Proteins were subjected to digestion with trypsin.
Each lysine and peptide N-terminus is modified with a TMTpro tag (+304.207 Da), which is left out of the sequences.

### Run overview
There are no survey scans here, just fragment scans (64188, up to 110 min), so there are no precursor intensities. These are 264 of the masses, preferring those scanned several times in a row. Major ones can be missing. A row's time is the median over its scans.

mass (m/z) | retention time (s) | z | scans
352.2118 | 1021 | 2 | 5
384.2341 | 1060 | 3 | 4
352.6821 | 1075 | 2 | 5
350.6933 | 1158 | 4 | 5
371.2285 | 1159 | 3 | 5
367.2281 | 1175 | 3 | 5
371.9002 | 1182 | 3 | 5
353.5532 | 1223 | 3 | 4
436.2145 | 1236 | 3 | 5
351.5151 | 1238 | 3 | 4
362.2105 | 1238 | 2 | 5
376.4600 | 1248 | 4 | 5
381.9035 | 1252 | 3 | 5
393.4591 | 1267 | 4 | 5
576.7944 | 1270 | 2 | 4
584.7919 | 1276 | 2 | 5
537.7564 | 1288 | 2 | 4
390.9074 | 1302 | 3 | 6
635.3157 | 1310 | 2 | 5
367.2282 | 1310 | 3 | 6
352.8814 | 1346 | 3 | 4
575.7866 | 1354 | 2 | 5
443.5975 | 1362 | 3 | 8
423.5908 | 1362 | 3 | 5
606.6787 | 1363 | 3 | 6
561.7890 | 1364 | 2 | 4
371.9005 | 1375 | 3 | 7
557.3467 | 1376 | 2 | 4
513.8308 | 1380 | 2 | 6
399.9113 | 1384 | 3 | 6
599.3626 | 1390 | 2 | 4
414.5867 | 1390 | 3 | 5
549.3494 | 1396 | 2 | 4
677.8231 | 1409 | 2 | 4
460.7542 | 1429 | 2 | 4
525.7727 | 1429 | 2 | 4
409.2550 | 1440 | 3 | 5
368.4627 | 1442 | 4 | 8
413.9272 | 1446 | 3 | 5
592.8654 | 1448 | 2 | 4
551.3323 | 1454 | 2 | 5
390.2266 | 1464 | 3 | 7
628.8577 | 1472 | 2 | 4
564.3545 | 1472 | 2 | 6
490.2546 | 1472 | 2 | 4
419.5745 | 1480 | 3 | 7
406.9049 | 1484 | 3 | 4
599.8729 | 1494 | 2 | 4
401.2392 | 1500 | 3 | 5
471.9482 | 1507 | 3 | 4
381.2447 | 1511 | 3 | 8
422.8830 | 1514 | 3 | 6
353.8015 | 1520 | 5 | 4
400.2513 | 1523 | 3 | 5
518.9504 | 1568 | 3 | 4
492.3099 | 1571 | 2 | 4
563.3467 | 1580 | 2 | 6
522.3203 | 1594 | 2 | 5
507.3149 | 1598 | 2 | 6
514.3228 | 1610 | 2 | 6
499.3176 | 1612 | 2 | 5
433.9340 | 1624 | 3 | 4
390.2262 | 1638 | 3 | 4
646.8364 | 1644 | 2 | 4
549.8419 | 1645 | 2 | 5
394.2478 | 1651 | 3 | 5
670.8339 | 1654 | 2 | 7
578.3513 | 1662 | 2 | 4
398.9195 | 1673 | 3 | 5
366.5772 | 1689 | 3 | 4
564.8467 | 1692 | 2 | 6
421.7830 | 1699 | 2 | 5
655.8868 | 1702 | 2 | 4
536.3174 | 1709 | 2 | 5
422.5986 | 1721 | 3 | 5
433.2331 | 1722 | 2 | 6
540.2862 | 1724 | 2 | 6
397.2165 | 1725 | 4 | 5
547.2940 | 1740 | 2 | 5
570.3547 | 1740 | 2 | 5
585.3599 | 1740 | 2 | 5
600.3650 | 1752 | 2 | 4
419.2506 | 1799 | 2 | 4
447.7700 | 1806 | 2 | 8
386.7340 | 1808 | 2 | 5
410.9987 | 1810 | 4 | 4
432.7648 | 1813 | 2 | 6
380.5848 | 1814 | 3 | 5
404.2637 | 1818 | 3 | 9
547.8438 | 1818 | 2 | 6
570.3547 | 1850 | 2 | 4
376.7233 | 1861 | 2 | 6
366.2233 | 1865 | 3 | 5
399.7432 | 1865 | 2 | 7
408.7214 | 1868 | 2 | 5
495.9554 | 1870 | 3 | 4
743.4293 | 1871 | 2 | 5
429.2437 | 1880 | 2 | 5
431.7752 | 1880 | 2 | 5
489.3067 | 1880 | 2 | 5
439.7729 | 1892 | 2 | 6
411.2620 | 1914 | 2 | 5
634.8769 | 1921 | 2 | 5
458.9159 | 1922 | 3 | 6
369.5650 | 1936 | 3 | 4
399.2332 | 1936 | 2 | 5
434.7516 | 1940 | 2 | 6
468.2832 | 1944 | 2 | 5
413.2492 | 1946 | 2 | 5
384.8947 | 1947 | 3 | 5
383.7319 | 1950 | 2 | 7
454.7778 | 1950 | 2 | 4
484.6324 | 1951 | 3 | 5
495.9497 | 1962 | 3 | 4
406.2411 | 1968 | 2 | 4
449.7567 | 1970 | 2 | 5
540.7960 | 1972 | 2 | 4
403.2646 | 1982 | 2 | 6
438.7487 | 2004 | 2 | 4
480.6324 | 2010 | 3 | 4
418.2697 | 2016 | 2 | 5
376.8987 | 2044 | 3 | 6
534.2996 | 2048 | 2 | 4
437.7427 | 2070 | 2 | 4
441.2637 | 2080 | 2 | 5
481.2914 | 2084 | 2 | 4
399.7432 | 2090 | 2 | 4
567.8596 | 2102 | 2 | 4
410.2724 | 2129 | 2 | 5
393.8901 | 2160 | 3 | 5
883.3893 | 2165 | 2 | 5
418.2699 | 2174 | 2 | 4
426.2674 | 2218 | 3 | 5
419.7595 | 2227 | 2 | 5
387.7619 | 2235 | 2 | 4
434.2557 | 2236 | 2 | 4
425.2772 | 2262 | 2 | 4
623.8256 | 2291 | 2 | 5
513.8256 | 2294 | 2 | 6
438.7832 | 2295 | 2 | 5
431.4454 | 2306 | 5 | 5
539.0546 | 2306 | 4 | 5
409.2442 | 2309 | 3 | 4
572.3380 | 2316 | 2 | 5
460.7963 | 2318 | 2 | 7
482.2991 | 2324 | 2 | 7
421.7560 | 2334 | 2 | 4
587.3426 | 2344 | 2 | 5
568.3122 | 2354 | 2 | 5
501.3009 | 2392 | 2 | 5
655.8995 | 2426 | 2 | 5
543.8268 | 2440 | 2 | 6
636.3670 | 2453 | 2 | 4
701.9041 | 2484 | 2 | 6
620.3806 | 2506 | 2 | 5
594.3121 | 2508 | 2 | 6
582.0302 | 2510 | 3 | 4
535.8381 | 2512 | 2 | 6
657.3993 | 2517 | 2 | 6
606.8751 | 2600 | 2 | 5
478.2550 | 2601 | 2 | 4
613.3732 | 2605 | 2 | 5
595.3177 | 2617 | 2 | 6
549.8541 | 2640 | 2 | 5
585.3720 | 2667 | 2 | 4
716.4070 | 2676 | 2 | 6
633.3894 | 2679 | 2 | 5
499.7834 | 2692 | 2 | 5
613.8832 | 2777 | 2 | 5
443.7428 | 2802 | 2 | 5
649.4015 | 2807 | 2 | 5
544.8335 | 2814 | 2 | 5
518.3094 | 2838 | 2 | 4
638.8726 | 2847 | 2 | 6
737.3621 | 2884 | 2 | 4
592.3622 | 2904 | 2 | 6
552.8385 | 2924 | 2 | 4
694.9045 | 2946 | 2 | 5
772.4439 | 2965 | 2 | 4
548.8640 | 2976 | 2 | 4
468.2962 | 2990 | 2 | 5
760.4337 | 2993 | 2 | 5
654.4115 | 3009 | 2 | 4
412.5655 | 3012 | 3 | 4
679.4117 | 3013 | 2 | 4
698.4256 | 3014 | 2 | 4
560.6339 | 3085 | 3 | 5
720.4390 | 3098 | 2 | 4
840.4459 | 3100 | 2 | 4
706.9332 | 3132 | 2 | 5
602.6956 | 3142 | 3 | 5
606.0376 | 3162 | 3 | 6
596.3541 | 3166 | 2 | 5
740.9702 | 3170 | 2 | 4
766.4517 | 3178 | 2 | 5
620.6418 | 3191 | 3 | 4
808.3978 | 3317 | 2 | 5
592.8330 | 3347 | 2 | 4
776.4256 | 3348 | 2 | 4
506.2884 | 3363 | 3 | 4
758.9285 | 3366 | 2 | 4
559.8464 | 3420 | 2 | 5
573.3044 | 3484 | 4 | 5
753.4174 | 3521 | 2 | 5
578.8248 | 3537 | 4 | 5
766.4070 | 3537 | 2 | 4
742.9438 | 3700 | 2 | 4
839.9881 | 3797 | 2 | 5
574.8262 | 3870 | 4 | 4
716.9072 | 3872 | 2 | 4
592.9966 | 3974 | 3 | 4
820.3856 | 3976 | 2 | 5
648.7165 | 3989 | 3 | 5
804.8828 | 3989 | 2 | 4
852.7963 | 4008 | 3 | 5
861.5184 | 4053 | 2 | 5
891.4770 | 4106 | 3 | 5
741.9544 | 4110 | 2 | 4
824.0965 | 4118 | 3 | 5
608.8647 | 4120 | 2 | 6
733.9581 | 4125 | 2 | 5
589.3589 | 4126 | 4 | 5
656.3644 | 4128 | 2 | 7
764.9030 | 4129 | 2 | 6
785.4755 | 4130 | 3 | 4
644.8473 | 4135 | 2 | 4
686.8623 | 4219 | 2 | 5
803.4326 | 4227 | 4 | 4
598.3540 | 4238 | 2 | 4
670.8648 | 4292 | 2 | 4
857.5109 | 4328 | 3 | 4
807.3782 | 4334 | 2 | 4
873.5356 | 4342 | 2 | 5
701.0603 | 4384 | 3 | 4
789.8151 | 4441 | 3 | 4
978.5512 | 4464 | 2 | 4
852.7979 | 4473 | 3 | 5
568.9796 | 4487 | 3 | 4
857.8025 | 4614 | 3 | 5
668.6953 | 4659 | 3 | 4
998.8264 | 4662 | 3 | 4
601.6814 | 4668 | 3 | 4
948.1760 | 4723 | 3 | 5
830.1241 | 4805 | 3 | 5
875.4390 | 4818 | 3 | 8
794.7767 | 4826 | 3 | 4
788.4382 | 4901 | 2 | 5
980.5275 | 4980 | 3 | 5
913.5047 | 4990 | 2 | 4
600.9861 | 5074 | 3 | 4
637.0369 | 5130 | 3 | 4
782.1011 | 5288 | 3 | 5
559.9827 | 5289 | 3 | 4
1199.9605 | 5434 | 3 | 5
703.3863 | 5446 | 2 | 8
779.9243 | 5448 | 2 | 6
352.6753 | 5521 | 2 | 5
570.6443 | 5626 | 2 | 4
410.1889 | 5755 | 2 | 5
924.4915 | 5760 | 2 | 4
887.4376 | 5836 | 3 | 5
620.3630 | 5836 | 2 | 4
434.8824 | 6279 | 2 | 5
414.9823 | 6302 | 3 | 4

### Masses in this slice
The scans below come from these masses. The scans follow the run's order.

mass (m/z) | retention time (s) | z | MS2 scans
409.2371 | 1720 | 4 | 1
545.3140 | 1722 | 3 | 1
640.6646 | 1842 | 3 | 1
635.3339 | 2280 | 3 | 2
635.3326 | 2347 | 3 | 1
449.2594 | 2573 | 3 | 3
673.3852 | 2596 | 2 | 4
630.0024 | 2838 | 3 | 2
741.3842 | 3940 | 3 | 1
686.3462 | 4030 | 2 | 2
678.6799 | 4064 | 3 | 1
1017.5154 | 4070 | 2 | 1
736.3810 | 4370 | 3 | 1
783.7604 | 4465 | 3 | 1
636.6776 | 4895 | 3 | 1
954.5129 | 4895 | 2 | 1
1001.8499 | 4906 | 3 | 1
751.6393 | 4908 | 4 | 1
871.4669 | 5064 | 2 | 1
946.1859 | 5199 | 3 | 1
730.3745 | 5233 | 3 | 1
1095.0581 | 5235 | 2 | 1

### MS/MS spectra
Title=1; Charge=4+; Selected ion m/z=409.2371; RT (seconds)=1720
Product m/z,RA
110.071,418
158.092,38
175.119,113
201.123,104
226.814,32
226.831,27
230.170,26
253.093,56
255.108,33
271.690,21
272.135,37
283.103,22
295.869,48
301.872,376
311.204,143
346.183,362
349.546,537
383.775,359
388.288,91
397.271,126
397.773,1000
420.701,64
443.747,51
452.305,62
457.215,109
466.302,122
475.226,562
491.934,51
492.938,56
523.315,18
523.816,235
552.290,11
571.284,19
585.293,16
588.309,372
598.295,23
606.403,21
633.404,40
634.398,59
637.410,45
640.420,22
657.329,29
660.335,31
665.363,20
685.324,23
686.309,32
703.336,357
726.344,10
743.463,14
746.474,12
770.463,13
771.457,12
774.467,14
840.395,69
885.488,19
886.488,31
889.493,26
Interpreted peaks:
110.071 → imm(H)
158.092 → y1-NH3+
175.119 → y1+
253.093 → internal HD
272.135 → y2-NH3+
311.204 → b3+++
346.183 → y3+
349.546 → b4+++
397.773 → b2++
420.701 → y7++
457.215 → y4-H2O+
466.302 → b3++
475.226 → y4+
523.816 → b4++
571.284 → y5-NH3+
588.309 → y5+
685.324 → y6-H2O+
686.309 → y6-NH3+
703.336 → y6+
840.395 → y7+
Proposed sequence: GKHDIEGNR [very strong]

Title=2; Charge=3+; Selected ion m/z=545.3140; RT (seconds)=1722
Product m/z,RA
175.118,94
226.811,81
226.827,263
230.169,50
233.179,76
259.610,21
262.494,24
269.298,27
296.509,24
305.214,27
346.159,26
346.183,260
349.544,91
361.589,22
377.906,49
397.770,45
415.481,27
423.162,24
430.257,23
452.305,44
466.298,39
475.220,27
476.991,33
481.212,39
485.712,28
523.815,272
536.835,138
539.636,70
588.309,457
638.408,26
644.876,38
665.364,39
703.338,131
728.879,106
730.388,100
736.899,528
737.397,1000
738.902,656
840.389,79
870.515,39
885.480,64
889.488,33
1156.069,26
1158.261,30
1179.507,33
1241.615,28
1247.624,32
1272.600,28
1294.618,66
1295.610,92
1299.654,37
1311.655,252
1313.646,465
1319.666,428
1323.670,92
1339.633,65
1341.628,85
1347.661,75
The same neutral mass as scan 1, in a different charge state and at about the same time. Shared peaks include that scan's b3++, b4++, y1+, y3+, y4+, y5+, y6+ and y7+.
Interpreted peaks:
175.118 → y1+
305.214 → tag ion
346.183 → y3+
397.770 → b2++
466.298 → b3++
475.220 → y4+
523.815 → b4++
539.636 → p-NH3+++
588.309 → y5+
644.876 → b6++
703.338 → y6+
840.389 → y7+
Proposed sequence: GKHDIEGNR [very strong]

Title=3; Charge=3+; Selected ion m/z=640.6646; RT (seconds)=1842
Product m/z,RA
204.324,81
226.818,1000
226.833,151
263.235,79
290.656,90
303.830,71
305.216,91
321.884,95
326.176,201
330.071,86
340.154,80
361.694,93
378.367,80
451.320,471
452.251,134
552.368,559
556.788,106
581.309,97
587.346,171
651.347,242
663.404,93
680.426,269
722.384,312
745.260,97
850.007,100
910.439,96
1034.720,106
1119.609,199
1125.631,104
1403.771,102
Interpreted peaks:
305.216 → tag ion
451.320 → y1+
452.251 → b1+
552.368 → y2+
587.346 → b3-CH4SO+
651.347 → b3+
663.404 → y3-NH3+
680.426 → y3+
722.384 → b4+
Proposed sequence: M(ox)QAAQENM(ox)QTK [very strong]

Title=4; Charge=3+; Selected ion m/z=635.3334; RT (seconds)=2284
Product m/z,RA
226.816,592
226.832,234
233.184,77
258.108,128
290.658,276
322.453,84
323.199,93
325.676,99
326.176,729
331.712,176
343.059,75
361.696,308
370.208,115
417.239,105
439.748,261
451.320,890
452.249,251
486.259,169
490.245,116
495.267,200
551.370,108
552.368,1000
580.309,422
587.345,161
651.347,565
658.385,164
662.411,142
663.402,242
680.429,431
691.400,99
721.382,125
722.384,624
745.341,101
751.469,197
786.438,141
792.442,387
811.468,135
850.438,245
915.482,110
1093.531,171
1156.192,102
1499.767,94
Compared with scan 3, the neutral mass is about 15.99 Da lighter. Shared peaks include scan 3's b1+, b3+, b4+, y1+, y2+ and y3+.
Interpreted peaks:
258.108 → internal QE
331.712 → y3-H2O++
451.320 → y1+
452.249 → b1+
552.368 → y2+
580.309 → b2+
587.345 → b3-CH4SO+
651.347 → b3+
658.385 → b4-CH4SO+
662.411 → y3-H2O+
663.402 → y3-NH3+
680.429 → y3+
722.384 → b4+
811.468 → y4+
850.438 → b5+
915.482 → b6-CH4SO+
1093.531 → b7+
Proposed sequence: M(ox)QAAQENMQTK [very strong]

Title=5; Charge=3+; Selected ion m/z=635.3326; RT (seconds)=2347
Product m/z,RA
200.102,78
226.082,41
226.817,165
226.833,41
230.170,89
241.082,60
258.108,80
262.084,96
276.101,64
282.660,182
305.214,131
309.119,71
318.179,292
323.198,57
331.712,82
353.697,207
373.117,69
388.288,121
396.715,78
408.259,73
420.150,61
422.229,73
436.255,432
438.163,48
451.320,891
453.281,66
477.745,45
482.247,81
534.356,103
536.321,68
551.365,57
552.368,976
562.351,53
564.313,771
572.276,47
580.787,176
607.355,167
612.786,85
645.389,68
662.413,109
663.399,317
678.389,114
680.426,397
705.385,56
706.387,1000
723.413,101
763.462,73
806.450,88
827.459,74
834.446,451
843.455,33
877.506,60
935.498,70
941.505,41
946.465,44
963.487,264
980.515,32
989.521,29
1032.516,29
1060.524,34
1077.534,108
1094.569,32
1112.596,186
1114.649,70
The same precursor as scan 4. A modification may sit on another residue here, which would move the fragments between the two sites. Recurring here: that scan's y1+, y2+ and y3+.
Interpreted peaks:
200.102 → internal QA
258.108 → internal QE
262.084 → internal NM(ox)
276.101 → internal M(ox)Q
305.214 → tag ion
331.712 → y3-H2O++
408.259 → a1+
436.255 → b1+
451.320 → y1+
534.356 → y2-H2O+
536.321 → a2+
552.368 → y2+
564.313 → b2+
607.355 → a3+
662.413 → y3-H2O+
663.399 → y3-NH3+
678.389 → a4+
680.426 → y3+
706.387 → b4+
763.462 → y4-CH4SO+
806.450 → a5+
827.459 → y4+
834.446 → b5+
877.506 → y5-CH4SO+
935.498 → a6+
941.505 → y5+
946.465 → b6-NH3+
963.487 → b6+
1077.534 → b7+
Proposed sequence: MQAAQENM(ox)QTK [very strong]

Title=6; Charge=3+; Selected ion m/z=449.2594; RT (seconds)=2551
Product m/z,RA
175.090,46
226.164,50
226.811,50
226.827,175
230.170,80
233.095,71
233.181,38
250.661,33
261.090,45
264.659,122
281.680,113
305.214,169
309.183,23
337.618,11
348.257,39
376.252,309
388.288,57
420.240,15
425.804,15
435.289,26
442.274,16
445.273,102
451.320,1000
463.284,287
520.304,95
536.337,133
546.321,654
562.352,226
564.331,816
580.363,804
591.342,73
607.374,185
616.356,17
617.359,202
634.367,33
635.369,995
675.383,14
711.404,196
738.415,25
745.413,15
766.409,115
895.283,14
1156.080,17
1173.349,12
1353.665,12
Interpreted peaks:
226.164 → y1++
233.095 → internal ME-CO
261.090 → internal ME
281.680 → y2-H2O++
305.214 → tag ion
348.257 → a1+
376.252 → b1+
435.289 → a2+
445.273 → b2-H2O+
451.320 → y1+
463.284 → b2+
536.337 → a3+
546.321 → b3-H2O+
562.352 → y2-H2O+
564.331 → b3+
580.363 → y2+
607.374 → a4+
617.359 → b4-H2O+
635.369 → b4+
711.404 → y3+
738.415 → a5+
766.409 → b5+
Proposed sequence: ASTAMEK [very strong]

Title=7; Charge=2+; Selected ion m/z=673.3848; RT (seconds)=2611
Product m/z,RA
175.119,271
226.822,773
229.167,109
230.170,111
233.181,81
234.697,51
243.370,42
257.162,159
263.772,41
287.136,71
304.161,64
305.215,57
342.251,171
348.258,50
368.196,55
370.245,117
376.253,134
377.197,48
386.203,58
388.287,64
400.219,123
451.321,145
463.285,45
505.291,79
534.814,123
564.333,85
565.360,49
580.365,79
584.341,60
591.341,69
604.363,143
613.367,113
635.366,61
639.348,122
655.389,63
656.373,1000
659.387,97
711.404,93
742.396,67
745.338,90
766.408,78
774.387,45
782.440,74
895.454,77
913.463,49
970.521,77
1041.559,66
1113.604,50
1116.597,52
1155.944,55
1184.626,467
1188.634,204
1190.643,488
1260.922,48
The same neutral mass as scan 6, in a different charge state. Shared peaks include scan 6's b1+, b2+, b3+, b4+, b5+, y1+, y2+ and y3+.
Interpreted peaks:
305.215 → tag ion
348.258 → a1+
376.253 → b1+
451.321 → y1+
463.285 → b2+
564.333 → b3+
580.365 → y2+
635.366 → b4+
711.404 → y3+
766.408 → b5+
782.440 → y4+
895.454 → b6+
970.521 → y6+
Proposed sequence: ASTAMEK [strong]

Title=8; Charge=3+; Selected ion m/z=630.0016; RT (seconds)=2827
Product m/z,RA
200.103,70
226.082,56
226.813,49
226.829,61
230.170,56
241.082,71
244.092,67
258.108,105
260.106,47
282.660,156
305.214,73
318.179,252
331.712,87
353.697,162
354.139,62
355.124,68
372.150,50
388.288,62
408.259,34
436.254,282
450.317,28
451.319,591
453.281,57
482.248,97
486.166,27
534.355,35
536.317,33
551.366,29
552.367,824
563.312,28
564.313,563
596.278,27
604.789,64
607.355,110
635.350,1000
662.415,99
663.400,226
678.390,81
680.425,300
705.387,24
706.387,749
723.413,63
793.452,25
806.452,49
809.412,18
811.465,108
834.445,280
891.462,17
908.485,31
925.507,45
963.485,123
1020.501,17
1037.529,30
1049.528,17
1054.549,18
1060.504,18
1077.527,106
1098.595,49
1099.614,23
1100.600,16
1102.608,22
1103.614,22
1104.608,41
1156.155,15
Against scan 5, this peptide measures about 15.99 Da lighter. Recurring here: that scan's b2+, b4+, b5+, b6+, b7+, y1+, y2+ and y3+. Moved by the same mass: scan 5's y4+ to 811.465, y5+ to 925.507.
Interpreted peaks:
200.103 → internal QA
226.082 → internal EN-H2O
244.092 → internal EN
258.108 → internal QE
260.106 → internal MQ
305.214 → tag ion
331.712 → y3-H2O++
354.139 → internal QEN-H2O
372.150 → internal QEN
408.259 → a1+
436.254 → b1+
451.319 → y1+
534.355 → y2-H2O+
536.317 → a2+
552.367 → y2+
564.313 → b2+
607.355 → a3+
635.350 → b3+
662.415 → y3-H2O+
663.400 → y3-NH3+
678.390 → a4+
680.425 → y3+
706.387 → b4+
793.452 → y4-H2O+
806.452 → a5+
811.465 → y4+
834.445 → b5+
908.485 → y5-NH3+
925.507 → y5+
963.485 → b6+
1037.529 → y6-NH3+
1049.528 → a7+
1054.549 → y6+
1060.504 → b7-NH3+
1077.527 → b7+
Proposed sequence: MQAAQENMQTK [very strong]

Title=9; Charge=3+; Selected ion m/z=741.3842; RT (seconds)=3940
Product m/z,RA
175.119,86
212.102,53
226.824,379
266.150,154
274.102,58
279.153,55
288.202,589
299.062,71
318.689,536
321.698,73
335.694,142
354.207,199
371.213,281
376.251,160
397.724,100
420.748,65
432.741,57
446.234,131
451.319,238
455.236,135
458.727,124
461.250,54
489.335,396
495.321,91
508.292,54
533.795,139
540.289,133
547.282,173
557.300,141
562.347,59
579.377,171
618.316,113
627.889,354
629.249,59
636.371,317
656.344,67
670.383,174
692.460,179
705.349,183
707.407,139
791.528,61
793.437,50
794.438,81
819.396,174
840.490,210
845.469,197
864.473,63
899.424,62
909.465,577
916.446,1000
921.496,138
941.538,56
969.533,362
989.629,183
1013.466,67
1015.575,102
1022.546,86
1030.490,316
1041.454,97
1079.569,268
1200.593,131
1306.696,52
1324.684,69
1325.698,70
Interpreted peaks:
175.119 → y1+
212.102 → internal NP
274.102 → internal ASD
288.202 → y2+
376.251 → b1+
458.727 → y9++
489.335 → b2+
547.282 → y5+
618.316 → y6+
636.371 → b3+
705.349 → y7+
707.407 → b4+
794.438 → b5+
819.396 → y8+
845.469 → b6-CH4SO+
899.424 → y9-NH3+
909.465 → b6+
916.446 → y9+
1013.466 → y10-NH3+
1015.575 → b8-CH4SO+
1022.546 → b7+
1030.490 → y10+
1079.569 → b8+
1200.593 → y12+
1306.696 → b10+
Proposed sequence: AIM(ox)ASDLGLNPNSAGSDIR [very strong]
Another precursor seems to contribute: HDLAVEPPAPTVLQK, charge 3, m/z 741.77; its peaks: y1+ 451.319, b2+ 557.300, y2+ 579.377, b3+ 670.383, y3+ 692.460, y4+ 791.528, b5+ 840.490, b6+ 969.533, y6+ 989.629

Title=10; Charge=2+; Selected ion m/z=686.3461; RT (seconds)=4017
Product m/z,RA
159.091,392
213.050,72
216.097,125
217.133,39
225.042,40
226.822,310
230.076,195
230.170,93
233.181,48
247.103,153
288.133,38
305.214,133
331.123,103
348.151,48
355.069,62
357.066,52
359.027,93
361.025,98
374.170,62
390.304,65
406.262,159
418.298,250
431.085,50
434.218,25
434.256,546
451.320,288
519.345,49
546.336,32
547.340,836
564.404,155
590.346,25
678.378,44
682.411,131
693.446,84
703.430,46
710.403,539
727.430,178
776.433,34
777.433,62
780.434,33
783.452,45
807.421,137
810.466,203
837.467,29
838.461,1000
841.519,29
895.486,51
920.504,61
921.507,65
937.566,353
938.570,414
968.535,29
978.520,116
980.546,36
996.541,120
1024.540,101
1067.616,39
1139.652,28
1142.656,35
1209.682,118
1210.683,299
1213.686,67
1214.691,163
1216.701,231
Interpreted peaks:
159.091 → imm(W)
216.097 → internal TN
230.076 → y2-NH3+
247.103 → y2+
288.133 → internal WT
305.214 → tag ion
331.123 → y3-NH3+
348.151 → y3+
390.304 → a1+
418.298 → b1+
519.345 → a2+
547.340 → b2+
682.411 → a3+
710.403 → b3+
810.466 → a4+
838.461 → b4+
996.541 → a5+
1024.540 → b5+
Proposed sequence: LEYQWTNN [very strong]

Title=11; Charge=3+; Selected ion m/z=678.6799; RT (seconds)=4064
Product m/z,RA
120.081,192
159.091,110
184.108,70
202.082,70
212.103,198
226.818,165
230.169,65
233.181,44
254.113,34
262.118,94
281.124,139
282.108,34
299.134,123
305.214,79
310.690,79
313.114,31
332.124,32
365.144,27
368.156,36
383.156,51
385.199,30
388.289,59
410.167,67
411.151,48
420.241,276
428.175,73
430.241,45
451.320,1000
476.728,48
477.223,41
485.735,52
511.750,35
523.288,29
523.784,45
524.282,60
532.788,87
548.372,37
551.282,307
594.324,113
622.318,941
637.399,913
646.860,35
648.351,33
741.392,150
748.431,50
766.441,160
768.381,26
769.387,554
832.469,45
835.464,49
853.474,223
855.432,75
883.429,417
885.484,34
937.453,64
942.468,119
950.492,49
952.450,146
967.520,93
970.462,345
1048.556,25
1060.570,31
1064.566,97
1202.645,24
Interpreted peaks:
120.081 → imm(F)
159.091 → imm(W)
184.108 → internal PN-CO
202.082 → internal NS
212.103 → internal PN
262.118 → internal FN
281.124 → internal NSP-H2O
299.134 → internal NSP
305.214 → tag ion
310.690 → y2-NH3++
420.241 → b1+
428.175 → internal PNSE
451.320 → y1+
523.288 → a2+
523.784 → y6-H2O++
532.788 → y6++
551.282 → b2+
594.324 → a3+
622.318 → b3+
637.399 → y2+
741.392 → a4+
748.431 → y3-H2O+
766.441 → y3+
769.387 → b4+
835.464 → y4-H2O+
853.474 → y4+
855.432 → a5+
883.429 → b5+
942.468 → a6+
950.492 → y5-NH3+
952.450 → b6-H2O+
967.520 → y5+
970.462 → b6+
1064.566 → y6+
Proposed sequence: DMAFNSPNSEWK [very strong]

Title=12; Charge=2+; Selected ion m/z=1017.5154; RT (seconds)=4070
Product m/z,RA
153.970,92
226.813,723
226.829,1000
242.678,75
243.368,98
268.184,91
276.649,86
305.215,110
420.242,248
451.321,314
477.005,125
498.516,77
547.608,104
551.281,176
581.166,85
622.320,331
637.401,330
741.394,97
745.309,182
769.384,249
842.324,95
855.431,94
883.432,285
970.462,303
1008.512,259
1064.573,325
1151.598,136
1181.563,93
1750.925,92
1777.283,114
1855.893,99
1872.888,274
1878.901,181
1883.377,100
Same neutral mass as scan 11, in a different charge state and at about the same time. Shared peaks include scan 11's b2+, b3+, b4+, b5+, b6+, y1+, y2+ and y6+.
Interpreted peaks:
305.215 → tag ion
420.242 → b1+
451.321 → y1+
551.281 → b2+
622.320 → b3+
637.401 → y2+
741.394 → a4+
769.384 → b4+
855.431 → a5+
883.432 → b5+
970.462 → b6+
1008.512 → p-H2O++
1064.573 → y6+
1151.598 → y7+
1181.563 → b8+
Proposed sequence: DMAFNSPNSEWK [very strong]

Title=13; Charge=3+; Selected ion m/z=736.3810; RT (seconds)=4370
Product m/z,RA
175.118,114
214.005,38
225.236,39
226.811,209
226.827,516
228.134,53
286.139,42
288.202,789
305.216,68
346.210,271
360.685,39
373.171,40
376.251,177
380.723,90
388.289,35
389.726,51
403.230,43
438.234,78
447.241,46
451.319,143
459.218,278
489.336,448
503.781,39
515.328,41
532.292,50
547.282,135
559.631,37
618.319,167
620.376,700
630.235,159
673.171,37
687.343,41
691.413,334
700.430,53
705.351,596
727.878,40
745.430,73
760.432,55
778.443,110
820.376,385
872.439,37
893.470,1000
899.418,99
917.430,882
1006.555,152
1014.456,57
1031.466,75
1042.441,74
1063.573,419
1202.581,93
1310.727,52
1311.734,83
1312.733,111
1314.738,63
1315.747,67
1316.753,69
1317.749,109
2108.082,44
Against scan 9, the neutral mass is about 15.01 Da lighter. The peaks in common include scan 9's b1+, b2+, y1+, y2+, y5+, y6+ and y7+.
Interpreted peaks:
175.118 → y1+
228.134 → internal LN
286.139 → internal DLG
288.202 → y2+
305.216 → tag ion
373.171 → internal SDLG
376.251 → b1+
403.230 → y3+
459.218 → y9++
489.336 → b2+
547.282 → y5+
618.319 → y6+
620.376 → b3+
687.343 → y7-H2O+
691.413 → b4+
705.351 → y7+
760.432 → b5-H2O+
778.443 → b5+
820.376 → y8+
893.470 → b6+
899.418 → y9-H2O+
917.430 → y9+
1006.555 → b7+
1031.466 → y10+
1063.573 → b8+
Proposed sequence: AIMASDLGLNPN(deam)SAGSDIR [very strong]

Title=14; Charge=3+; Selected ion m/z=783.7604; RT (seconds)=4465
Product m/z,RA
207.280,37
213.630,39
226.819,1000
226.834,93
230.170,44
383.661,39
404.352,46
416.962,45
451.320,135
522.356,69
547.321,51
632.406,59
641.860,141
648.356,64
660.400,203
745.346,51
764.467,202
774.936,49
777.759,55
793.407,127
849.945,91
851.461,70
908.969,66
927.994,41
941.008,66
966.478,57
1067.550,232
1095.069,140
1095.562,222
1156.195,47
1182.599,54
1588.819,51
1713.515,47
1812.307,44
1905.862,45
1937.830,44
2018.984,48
Interpreted peaks:
641.860 → b6++
648.356 → b3+
764.467 → y6+
777.759 → p-H2O+++
793.407 → b9++
849.945 → b10++
851.461 → y12++
908.969 → y13++
941.008 → b12-H2O++
966.478 → y14++
1067.550 → y9+
1182.599 → y10+
Proposed sequence: IDDKSDGMDLVTIYR [very strong]

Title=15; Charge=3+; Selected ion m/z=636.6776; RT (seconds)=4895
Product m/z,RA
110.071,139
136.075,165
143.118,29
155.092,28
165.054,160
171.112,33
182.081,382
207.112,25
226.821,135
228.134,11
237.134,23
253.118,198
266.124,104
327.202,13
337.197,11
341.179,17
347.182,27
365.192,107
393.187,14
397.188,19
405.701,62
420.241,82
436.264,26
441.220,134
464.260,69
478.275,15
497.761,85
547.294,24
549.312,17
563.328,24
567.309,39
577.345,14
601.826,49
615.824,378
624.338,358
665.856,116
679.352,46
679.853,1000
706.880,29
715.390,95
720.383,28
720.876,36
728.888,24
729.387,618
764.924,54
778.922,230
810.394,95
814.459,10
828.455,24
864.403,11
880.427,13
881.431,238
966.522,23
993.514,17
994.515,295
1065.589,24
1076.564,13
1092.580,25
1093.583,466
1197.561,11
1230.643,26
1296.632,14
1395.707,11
Interpreted peaks:
110.071 → imm(H)
136.075 → imm(Y)
143.118 → internal VA-CO
171.112 → internal VA
182.081 → y1+
228.134 → internal QV
237.134 → internal VH
253.118 → y2+
266.124 → internal HQ
327.202 → internal QVV
365.192 → internal VHQ
420.241 → b1+
464.260 → internal VHQV
478.275 → internal LVHQ
567.309 → b2+
615.824 → b8++
679.853 → b9++
720.383 → b10-H2O++
720.876 → b10-NH3++
729.387 → b10++
778.922 → b11++
810.394 → b4+
828.455 → b12++
864.403 → b5-NH3+
881.431 → b5+
966.522 → a6+
994.515 → b6+
1065.589 → a7+
1076.564 → b7-NH3+
1093.583 → b7+
1230.643 → b8+
Proposed sequence: DFNEALVHQVVVAY [very strong]

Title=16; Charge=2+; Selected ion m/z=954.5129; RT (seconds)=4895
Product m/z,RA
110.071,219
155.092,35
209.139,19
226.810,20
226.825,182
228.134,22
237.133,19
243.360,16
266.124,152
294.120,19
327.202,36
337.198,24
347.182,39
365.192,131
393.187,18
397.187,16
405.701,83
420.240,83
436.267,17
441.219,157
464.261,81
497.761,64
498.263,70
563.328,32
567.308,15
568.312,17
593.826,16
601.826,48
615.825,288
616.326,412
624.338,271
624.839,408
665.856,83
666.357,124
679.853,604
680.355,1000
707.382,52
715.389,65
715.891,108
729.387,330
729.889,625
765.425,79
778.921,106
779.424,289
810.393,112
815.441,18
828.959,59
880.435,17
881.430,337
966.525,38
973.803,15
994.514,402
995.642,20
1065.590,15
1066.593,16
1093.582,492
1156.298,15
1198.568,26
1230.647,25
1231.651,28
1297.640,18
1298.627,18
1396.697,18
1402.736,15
The same neutral mass as scan 15, in a different charge state and at about the same time. Recurring here: that scan's b5+, b6+, b7+, b8+, b8++, b9++, b10++ and b11++.
Interpreted peaks:
110.071 → imm(H)
327.202 → internal QVV
365.192 → internal VHQ
420.240 → b1+
464.261 → internal VHQV
567.308 → b2+
615.825 → b8++
616.326 → b8++ isotope
679.853 → b9++
680.355 → b9++ isotope
729.387 → b10++
778.921 → b11++
810.393 → b4+
815.441 → y7+
881.430 → b5+
966.525 → a6+
994.514 → b6+
1065.590 → a7+
1066.593 → a7+ isotope
1093.582 → b7+
1230.647 → b8+
1231.651 → b8+ isotope
Proposed sequence: DFNEALVHQVVVAY [very strong]

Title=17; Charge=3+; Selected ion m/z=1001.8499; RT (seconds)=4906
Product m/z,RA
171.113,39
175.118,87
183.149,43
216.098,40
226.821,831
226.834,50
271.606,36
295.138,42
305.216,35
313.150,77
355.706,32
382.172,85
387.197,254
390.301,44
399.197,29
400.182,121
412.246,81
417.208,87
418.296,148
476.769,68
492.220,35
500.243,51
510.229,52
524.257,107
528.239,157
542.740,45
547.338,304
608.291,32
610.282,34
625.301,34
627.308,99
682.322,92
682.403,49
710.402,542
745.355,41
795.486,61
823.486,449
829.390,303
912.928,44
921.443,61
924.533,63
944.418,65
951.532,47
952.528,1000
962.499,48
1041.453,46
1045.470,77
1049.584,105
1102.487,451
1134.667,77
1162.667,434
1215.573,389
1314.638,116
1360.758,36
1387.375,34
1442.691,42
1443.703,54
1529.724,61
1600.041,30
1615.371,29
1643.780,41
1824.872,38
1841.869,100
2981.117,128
Interpreted peaks:
171.113 → internal LG
175.118 → y1+
216.098 → internal TN
305.216 → tag ion
313.150 → y5++
387.197 → y3+
390.301 → a1+
400.182 → internal PTNS
418.296 → b1+
524.257 → y4+
528.239 → internal PTNSQ
542.740 → y10-H2O++
547.338 → b2+
608.291 → y11++
625.301 → y5+
627.308 → internal PTNSQV
682.322 → y6+
682.403 → a3+
710.402 → b3+
795.486 → a4+
823.486 → b4+
829.390 → y7+
912.928 → y17-NH3++
921.443 → y17++
924.533 → a5+
944.418 → y8+
952.528 → b5+
1045.470 → y9+
1049.584 → b6+
1102.487 → y10+
1134.667 → a7+
1162.667 → b7+
1215.573 → y11+
1314.638 → y12+
1360.758 → b9+
1442.691 → y13+
1443.703 → y13+ isotope
1529.724 → y14+
1643.780 → y15+
1824.872 → y17-NH3+
1841.869 → y17+
Proposed sequence: IEYIEPLPTNSQVLGTDFGTHPDR [very strong]

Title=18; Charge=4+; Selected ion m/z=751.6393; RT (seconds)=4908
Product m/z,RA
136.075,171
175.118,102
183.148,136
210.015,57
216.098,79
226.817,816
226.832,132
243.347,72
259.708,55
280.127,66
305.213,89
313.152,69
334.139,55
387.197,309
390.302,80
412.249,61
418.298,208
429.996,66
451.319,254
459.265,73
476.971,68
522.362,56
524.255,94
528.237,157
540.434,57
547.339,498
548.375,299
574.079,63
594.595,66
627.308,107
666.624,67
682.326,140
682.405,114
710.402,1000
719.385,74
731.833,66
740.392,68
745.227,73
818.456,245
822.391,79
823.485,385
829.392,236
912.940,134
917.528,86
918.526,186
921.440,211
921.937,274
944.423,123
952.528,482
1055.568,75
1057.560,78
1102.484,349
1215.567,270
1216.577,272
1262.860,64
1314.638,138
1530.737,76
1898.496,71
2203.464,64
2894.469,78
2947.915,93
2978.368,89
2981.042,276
Same neutral mass as scan 17, at another charge and at about the same time. Recurring here: scan 17's y5++, y6+, y7+, y8+, y10+, y11+, y12+ and y17++.
Interpreted peaks:
136.075 → imm(Y)
175.118 → y1+
216.098 → internal TN
305.213 → tag ion
313.152 → y5++
387.197 → y3+
390.302 → a1+
418.298 → b1+
524.255 → y4+
528.237 → internal PTNSQ
547.339 → b2+
627.308 → internal PTNSQV
682.326 → y6+
682.405 → a3+
710.402 → b3+
822.391 → y15++
823.485 → b4+
829.392 → y7+
921.440 → y17++
921.937 → y17++ isotope
944.423 → y8+
952.528 → b5+
1102.484 → y10+
1215.567 → y11+
1216.577 → y11+ isotope
1314.638 → y12+
Proposed sequence: IEYIEPLPTNSQVLGTDFGTHPDR [very strong]
Another precursor seems to contribute: IDEGVVFEGASYMPK, charge 3, m/z 750.74; its peaks: y1+ 451.319, y2+ 548.375, b4+ 719.385, b5+ 818.456, b6+ 917.528, y7+ 1057.560

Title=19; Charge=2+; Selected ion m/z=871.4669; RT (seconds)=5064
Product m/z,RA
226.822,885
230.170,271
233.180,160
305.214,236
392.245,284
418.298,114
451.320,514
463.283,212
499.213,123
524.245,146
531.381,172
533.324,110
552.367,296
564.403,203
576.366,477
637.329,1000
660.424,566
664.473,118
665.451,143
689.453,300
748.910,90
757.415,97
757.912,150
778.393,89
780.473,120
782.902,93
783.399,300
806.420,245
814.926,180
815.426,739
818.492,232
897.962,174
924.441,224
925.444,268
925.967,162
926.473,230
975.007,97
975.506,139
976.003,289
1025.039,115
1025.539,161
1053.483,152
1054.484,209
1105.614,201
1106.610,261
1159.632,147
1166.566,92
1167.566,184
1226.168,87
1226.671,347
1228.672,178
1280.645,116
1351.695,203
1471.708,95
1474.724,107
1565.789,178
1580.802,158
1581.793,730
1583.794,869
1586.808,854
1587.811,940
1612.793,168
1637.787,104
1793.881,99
Interpreted peaks:
305.214 → tag ion
392.245 → b1+
463.283 → b2+
576.366 → b3+
637.329 → y5+
689.453 → b4+
818.492 → b5+
924.441 → y8+
1053.483 → y9+
1105.614 → b8+
1106.610 → b8+ isotope
1166.566 → y10+
Proposed sequence: SALIEATDSFRDL [very strong]

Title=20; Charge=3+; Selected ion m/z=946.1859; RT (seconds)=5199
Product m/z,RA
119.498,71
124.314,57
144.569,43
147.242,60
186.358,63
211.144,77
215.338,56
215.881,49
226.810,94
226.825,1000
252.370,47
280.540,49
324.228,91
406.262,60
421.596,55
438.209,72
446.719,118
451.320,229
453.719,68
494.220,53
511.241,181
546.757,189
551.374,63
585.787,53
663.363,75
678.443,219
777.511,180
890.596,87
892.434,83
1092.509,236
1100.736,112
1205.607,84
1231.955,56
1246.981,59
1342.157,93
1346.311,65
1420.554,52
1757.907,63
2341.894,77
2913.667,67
Interpreted peaks:
324.228 → internal LPL
406.262 → b1+
451.320 → y1+
663.363 → b3+
678.443 → y3+
777.511 → y4+
890.596 → y5+
892.434 → b5+
1092.509 → b7+
1100.736 → y7+
1205.607 → b8+
Proposed sequence: TEQNDEAIDSSELPLIVNLK [very strong]

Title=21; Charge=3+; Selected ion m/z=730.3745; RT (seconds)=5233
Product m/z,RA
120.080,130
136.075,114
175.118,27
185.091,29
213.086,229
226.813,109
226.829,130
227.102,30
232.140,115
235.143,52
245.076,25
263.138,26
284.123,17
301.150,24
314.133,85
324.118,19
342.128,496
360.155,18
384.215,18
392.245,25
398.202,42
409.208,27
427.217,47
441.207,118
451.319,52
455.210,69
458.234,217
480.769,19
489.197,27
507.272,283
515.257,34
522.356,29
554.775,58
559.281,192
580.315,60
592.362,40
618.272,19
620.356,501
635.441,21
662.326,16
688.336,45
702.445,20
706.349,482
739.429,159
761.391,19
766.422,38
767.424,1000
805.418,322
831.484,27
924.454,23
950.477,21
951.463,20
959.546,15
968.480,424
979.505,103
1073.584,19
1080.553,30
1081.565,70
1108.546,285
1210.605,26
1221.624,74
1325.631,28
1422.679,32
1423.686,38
Interpreted peaks:
120.080 → imm(F)
136.075 → imm(Y)
175.118 → y1+
185.091 → internal PD-CO
213.086 → internal PD
227.102 → internal PE
232.140 → y2+
235.143 → internal YV-CO
245.076 → internal DE
263.138 → internal YV
284.123 → internal PEG
324.118 → internal PDE-H2O
342.128 → internal PDE
360.155 → internal FPD
392.245 → b1+
441.207 → y4-NH3+
455.210 → internal PDEI
458.234 → y4+
489.197 → internal FPDE
507.272 → b2+
559.281 → y5+
592.362 → a3+
618.272 → internal PDEIY
620.356 → b3+
688.336 → y6-H2O+
706.349 → y6+
739.429 → a4+
767.424 → b4+
805.418 → y7+
950.477 → y8-H2O+
951.463 → y8-NH3+
968.480 → y8+
979.505 → b6+
1080.553 → a7+
1081.565 → y9+
1108.546 → b7+
1210.605 → y10+
1221.624 → b8+
1325.631 → y11+
1422.679 → y12+
1423.686 → y12+ isotope
Proposed sequence: SDLFPDEIYVFTPEGR [very strong]

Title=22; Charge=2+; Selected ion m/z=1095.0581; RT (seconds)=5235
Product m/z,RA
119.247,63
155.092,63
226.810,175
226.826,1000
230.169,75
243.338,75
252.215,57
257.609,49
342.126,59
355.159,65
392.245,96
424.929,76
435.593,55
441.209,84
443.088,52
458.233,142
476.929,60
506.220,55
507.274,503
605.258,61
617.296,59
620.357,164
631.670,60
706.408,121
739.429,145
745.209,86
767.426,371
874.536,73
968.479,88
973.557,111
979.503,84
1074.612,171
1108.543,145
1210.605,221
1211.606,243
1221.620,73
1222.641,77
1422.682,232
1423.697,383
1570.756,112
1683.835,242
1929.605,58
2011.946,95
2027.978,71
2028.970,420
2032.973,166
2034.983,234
The same neutral mass as scan 21, in a different charge state and at about the same time. The peaks in common include that scan's b4+, b6+, b7+, b8+, y4+, y8+, y10+ and y12+.
Interpreted peaks:
342.126 → internal PDE
392.245 → b1+
441.209 → y4-NH3+
458.233 → y4+
507.274 → b2+
620.357 → b3+
739.429 → a4+
767.426 → b4+
968.479 → y8+
979.503 → b6+
1108.543 → b7+
1210.605 → y10+
1211.606 → y10+ isotope
1221.620 → b8+
1422.682 → y12+
1423.697 → y12+ isotope
Proposed sequence: SDLFPDEIYVFTPEGR [very strong]

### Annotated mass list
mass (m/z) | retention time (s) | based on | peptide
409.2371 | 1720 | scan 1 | GKHDIEGNR
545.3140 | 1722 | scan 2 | GKHDIEGNR
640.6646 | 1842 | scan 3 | M(ox)QAAQENM(ox)QTK
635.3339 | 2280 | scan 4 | M(ox)QAAQENMQTK
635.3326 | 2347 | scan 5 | MQAAQENM(ox)QTK
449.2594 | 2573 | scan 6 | ASTAMEK
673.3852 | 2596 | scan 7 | ASTAMEK
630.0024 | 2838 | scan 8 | MQAAQENMQTK
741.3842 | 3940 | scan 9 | AIM(ox)ASDLGLNPNSAGSDIR
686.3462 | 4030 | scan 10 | LEYQWTNN
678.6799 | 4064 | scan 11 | DMAFNSPNSEWK
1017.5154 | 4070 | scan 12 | DMAFNSPNSEWK
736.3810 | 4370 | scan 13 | AIMASDLGLNPN(deam)SAGSDIR
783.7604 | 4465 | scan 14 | IDDKSDGMDLVTIYR
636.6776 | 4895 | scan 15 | DFNEALVHQVVVAY
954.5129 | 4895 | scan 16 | DFNEALVHQVVVAY
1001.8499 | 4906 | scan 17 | IEYIEPLPTNSQVLGTDFGTHPDR
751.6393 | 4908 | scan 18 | IEYIEPLPTNSQVLGTDFGTHPDR
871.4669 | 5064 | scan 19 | SALIEATDSFRDL
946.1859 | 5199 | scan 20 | TEQNDEAIDSSELPLIVNLK
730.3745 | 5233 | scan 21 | SDLFPDEIYVFTPEGR
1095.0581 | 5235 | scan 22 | SDLFPDEIYVFTPEGR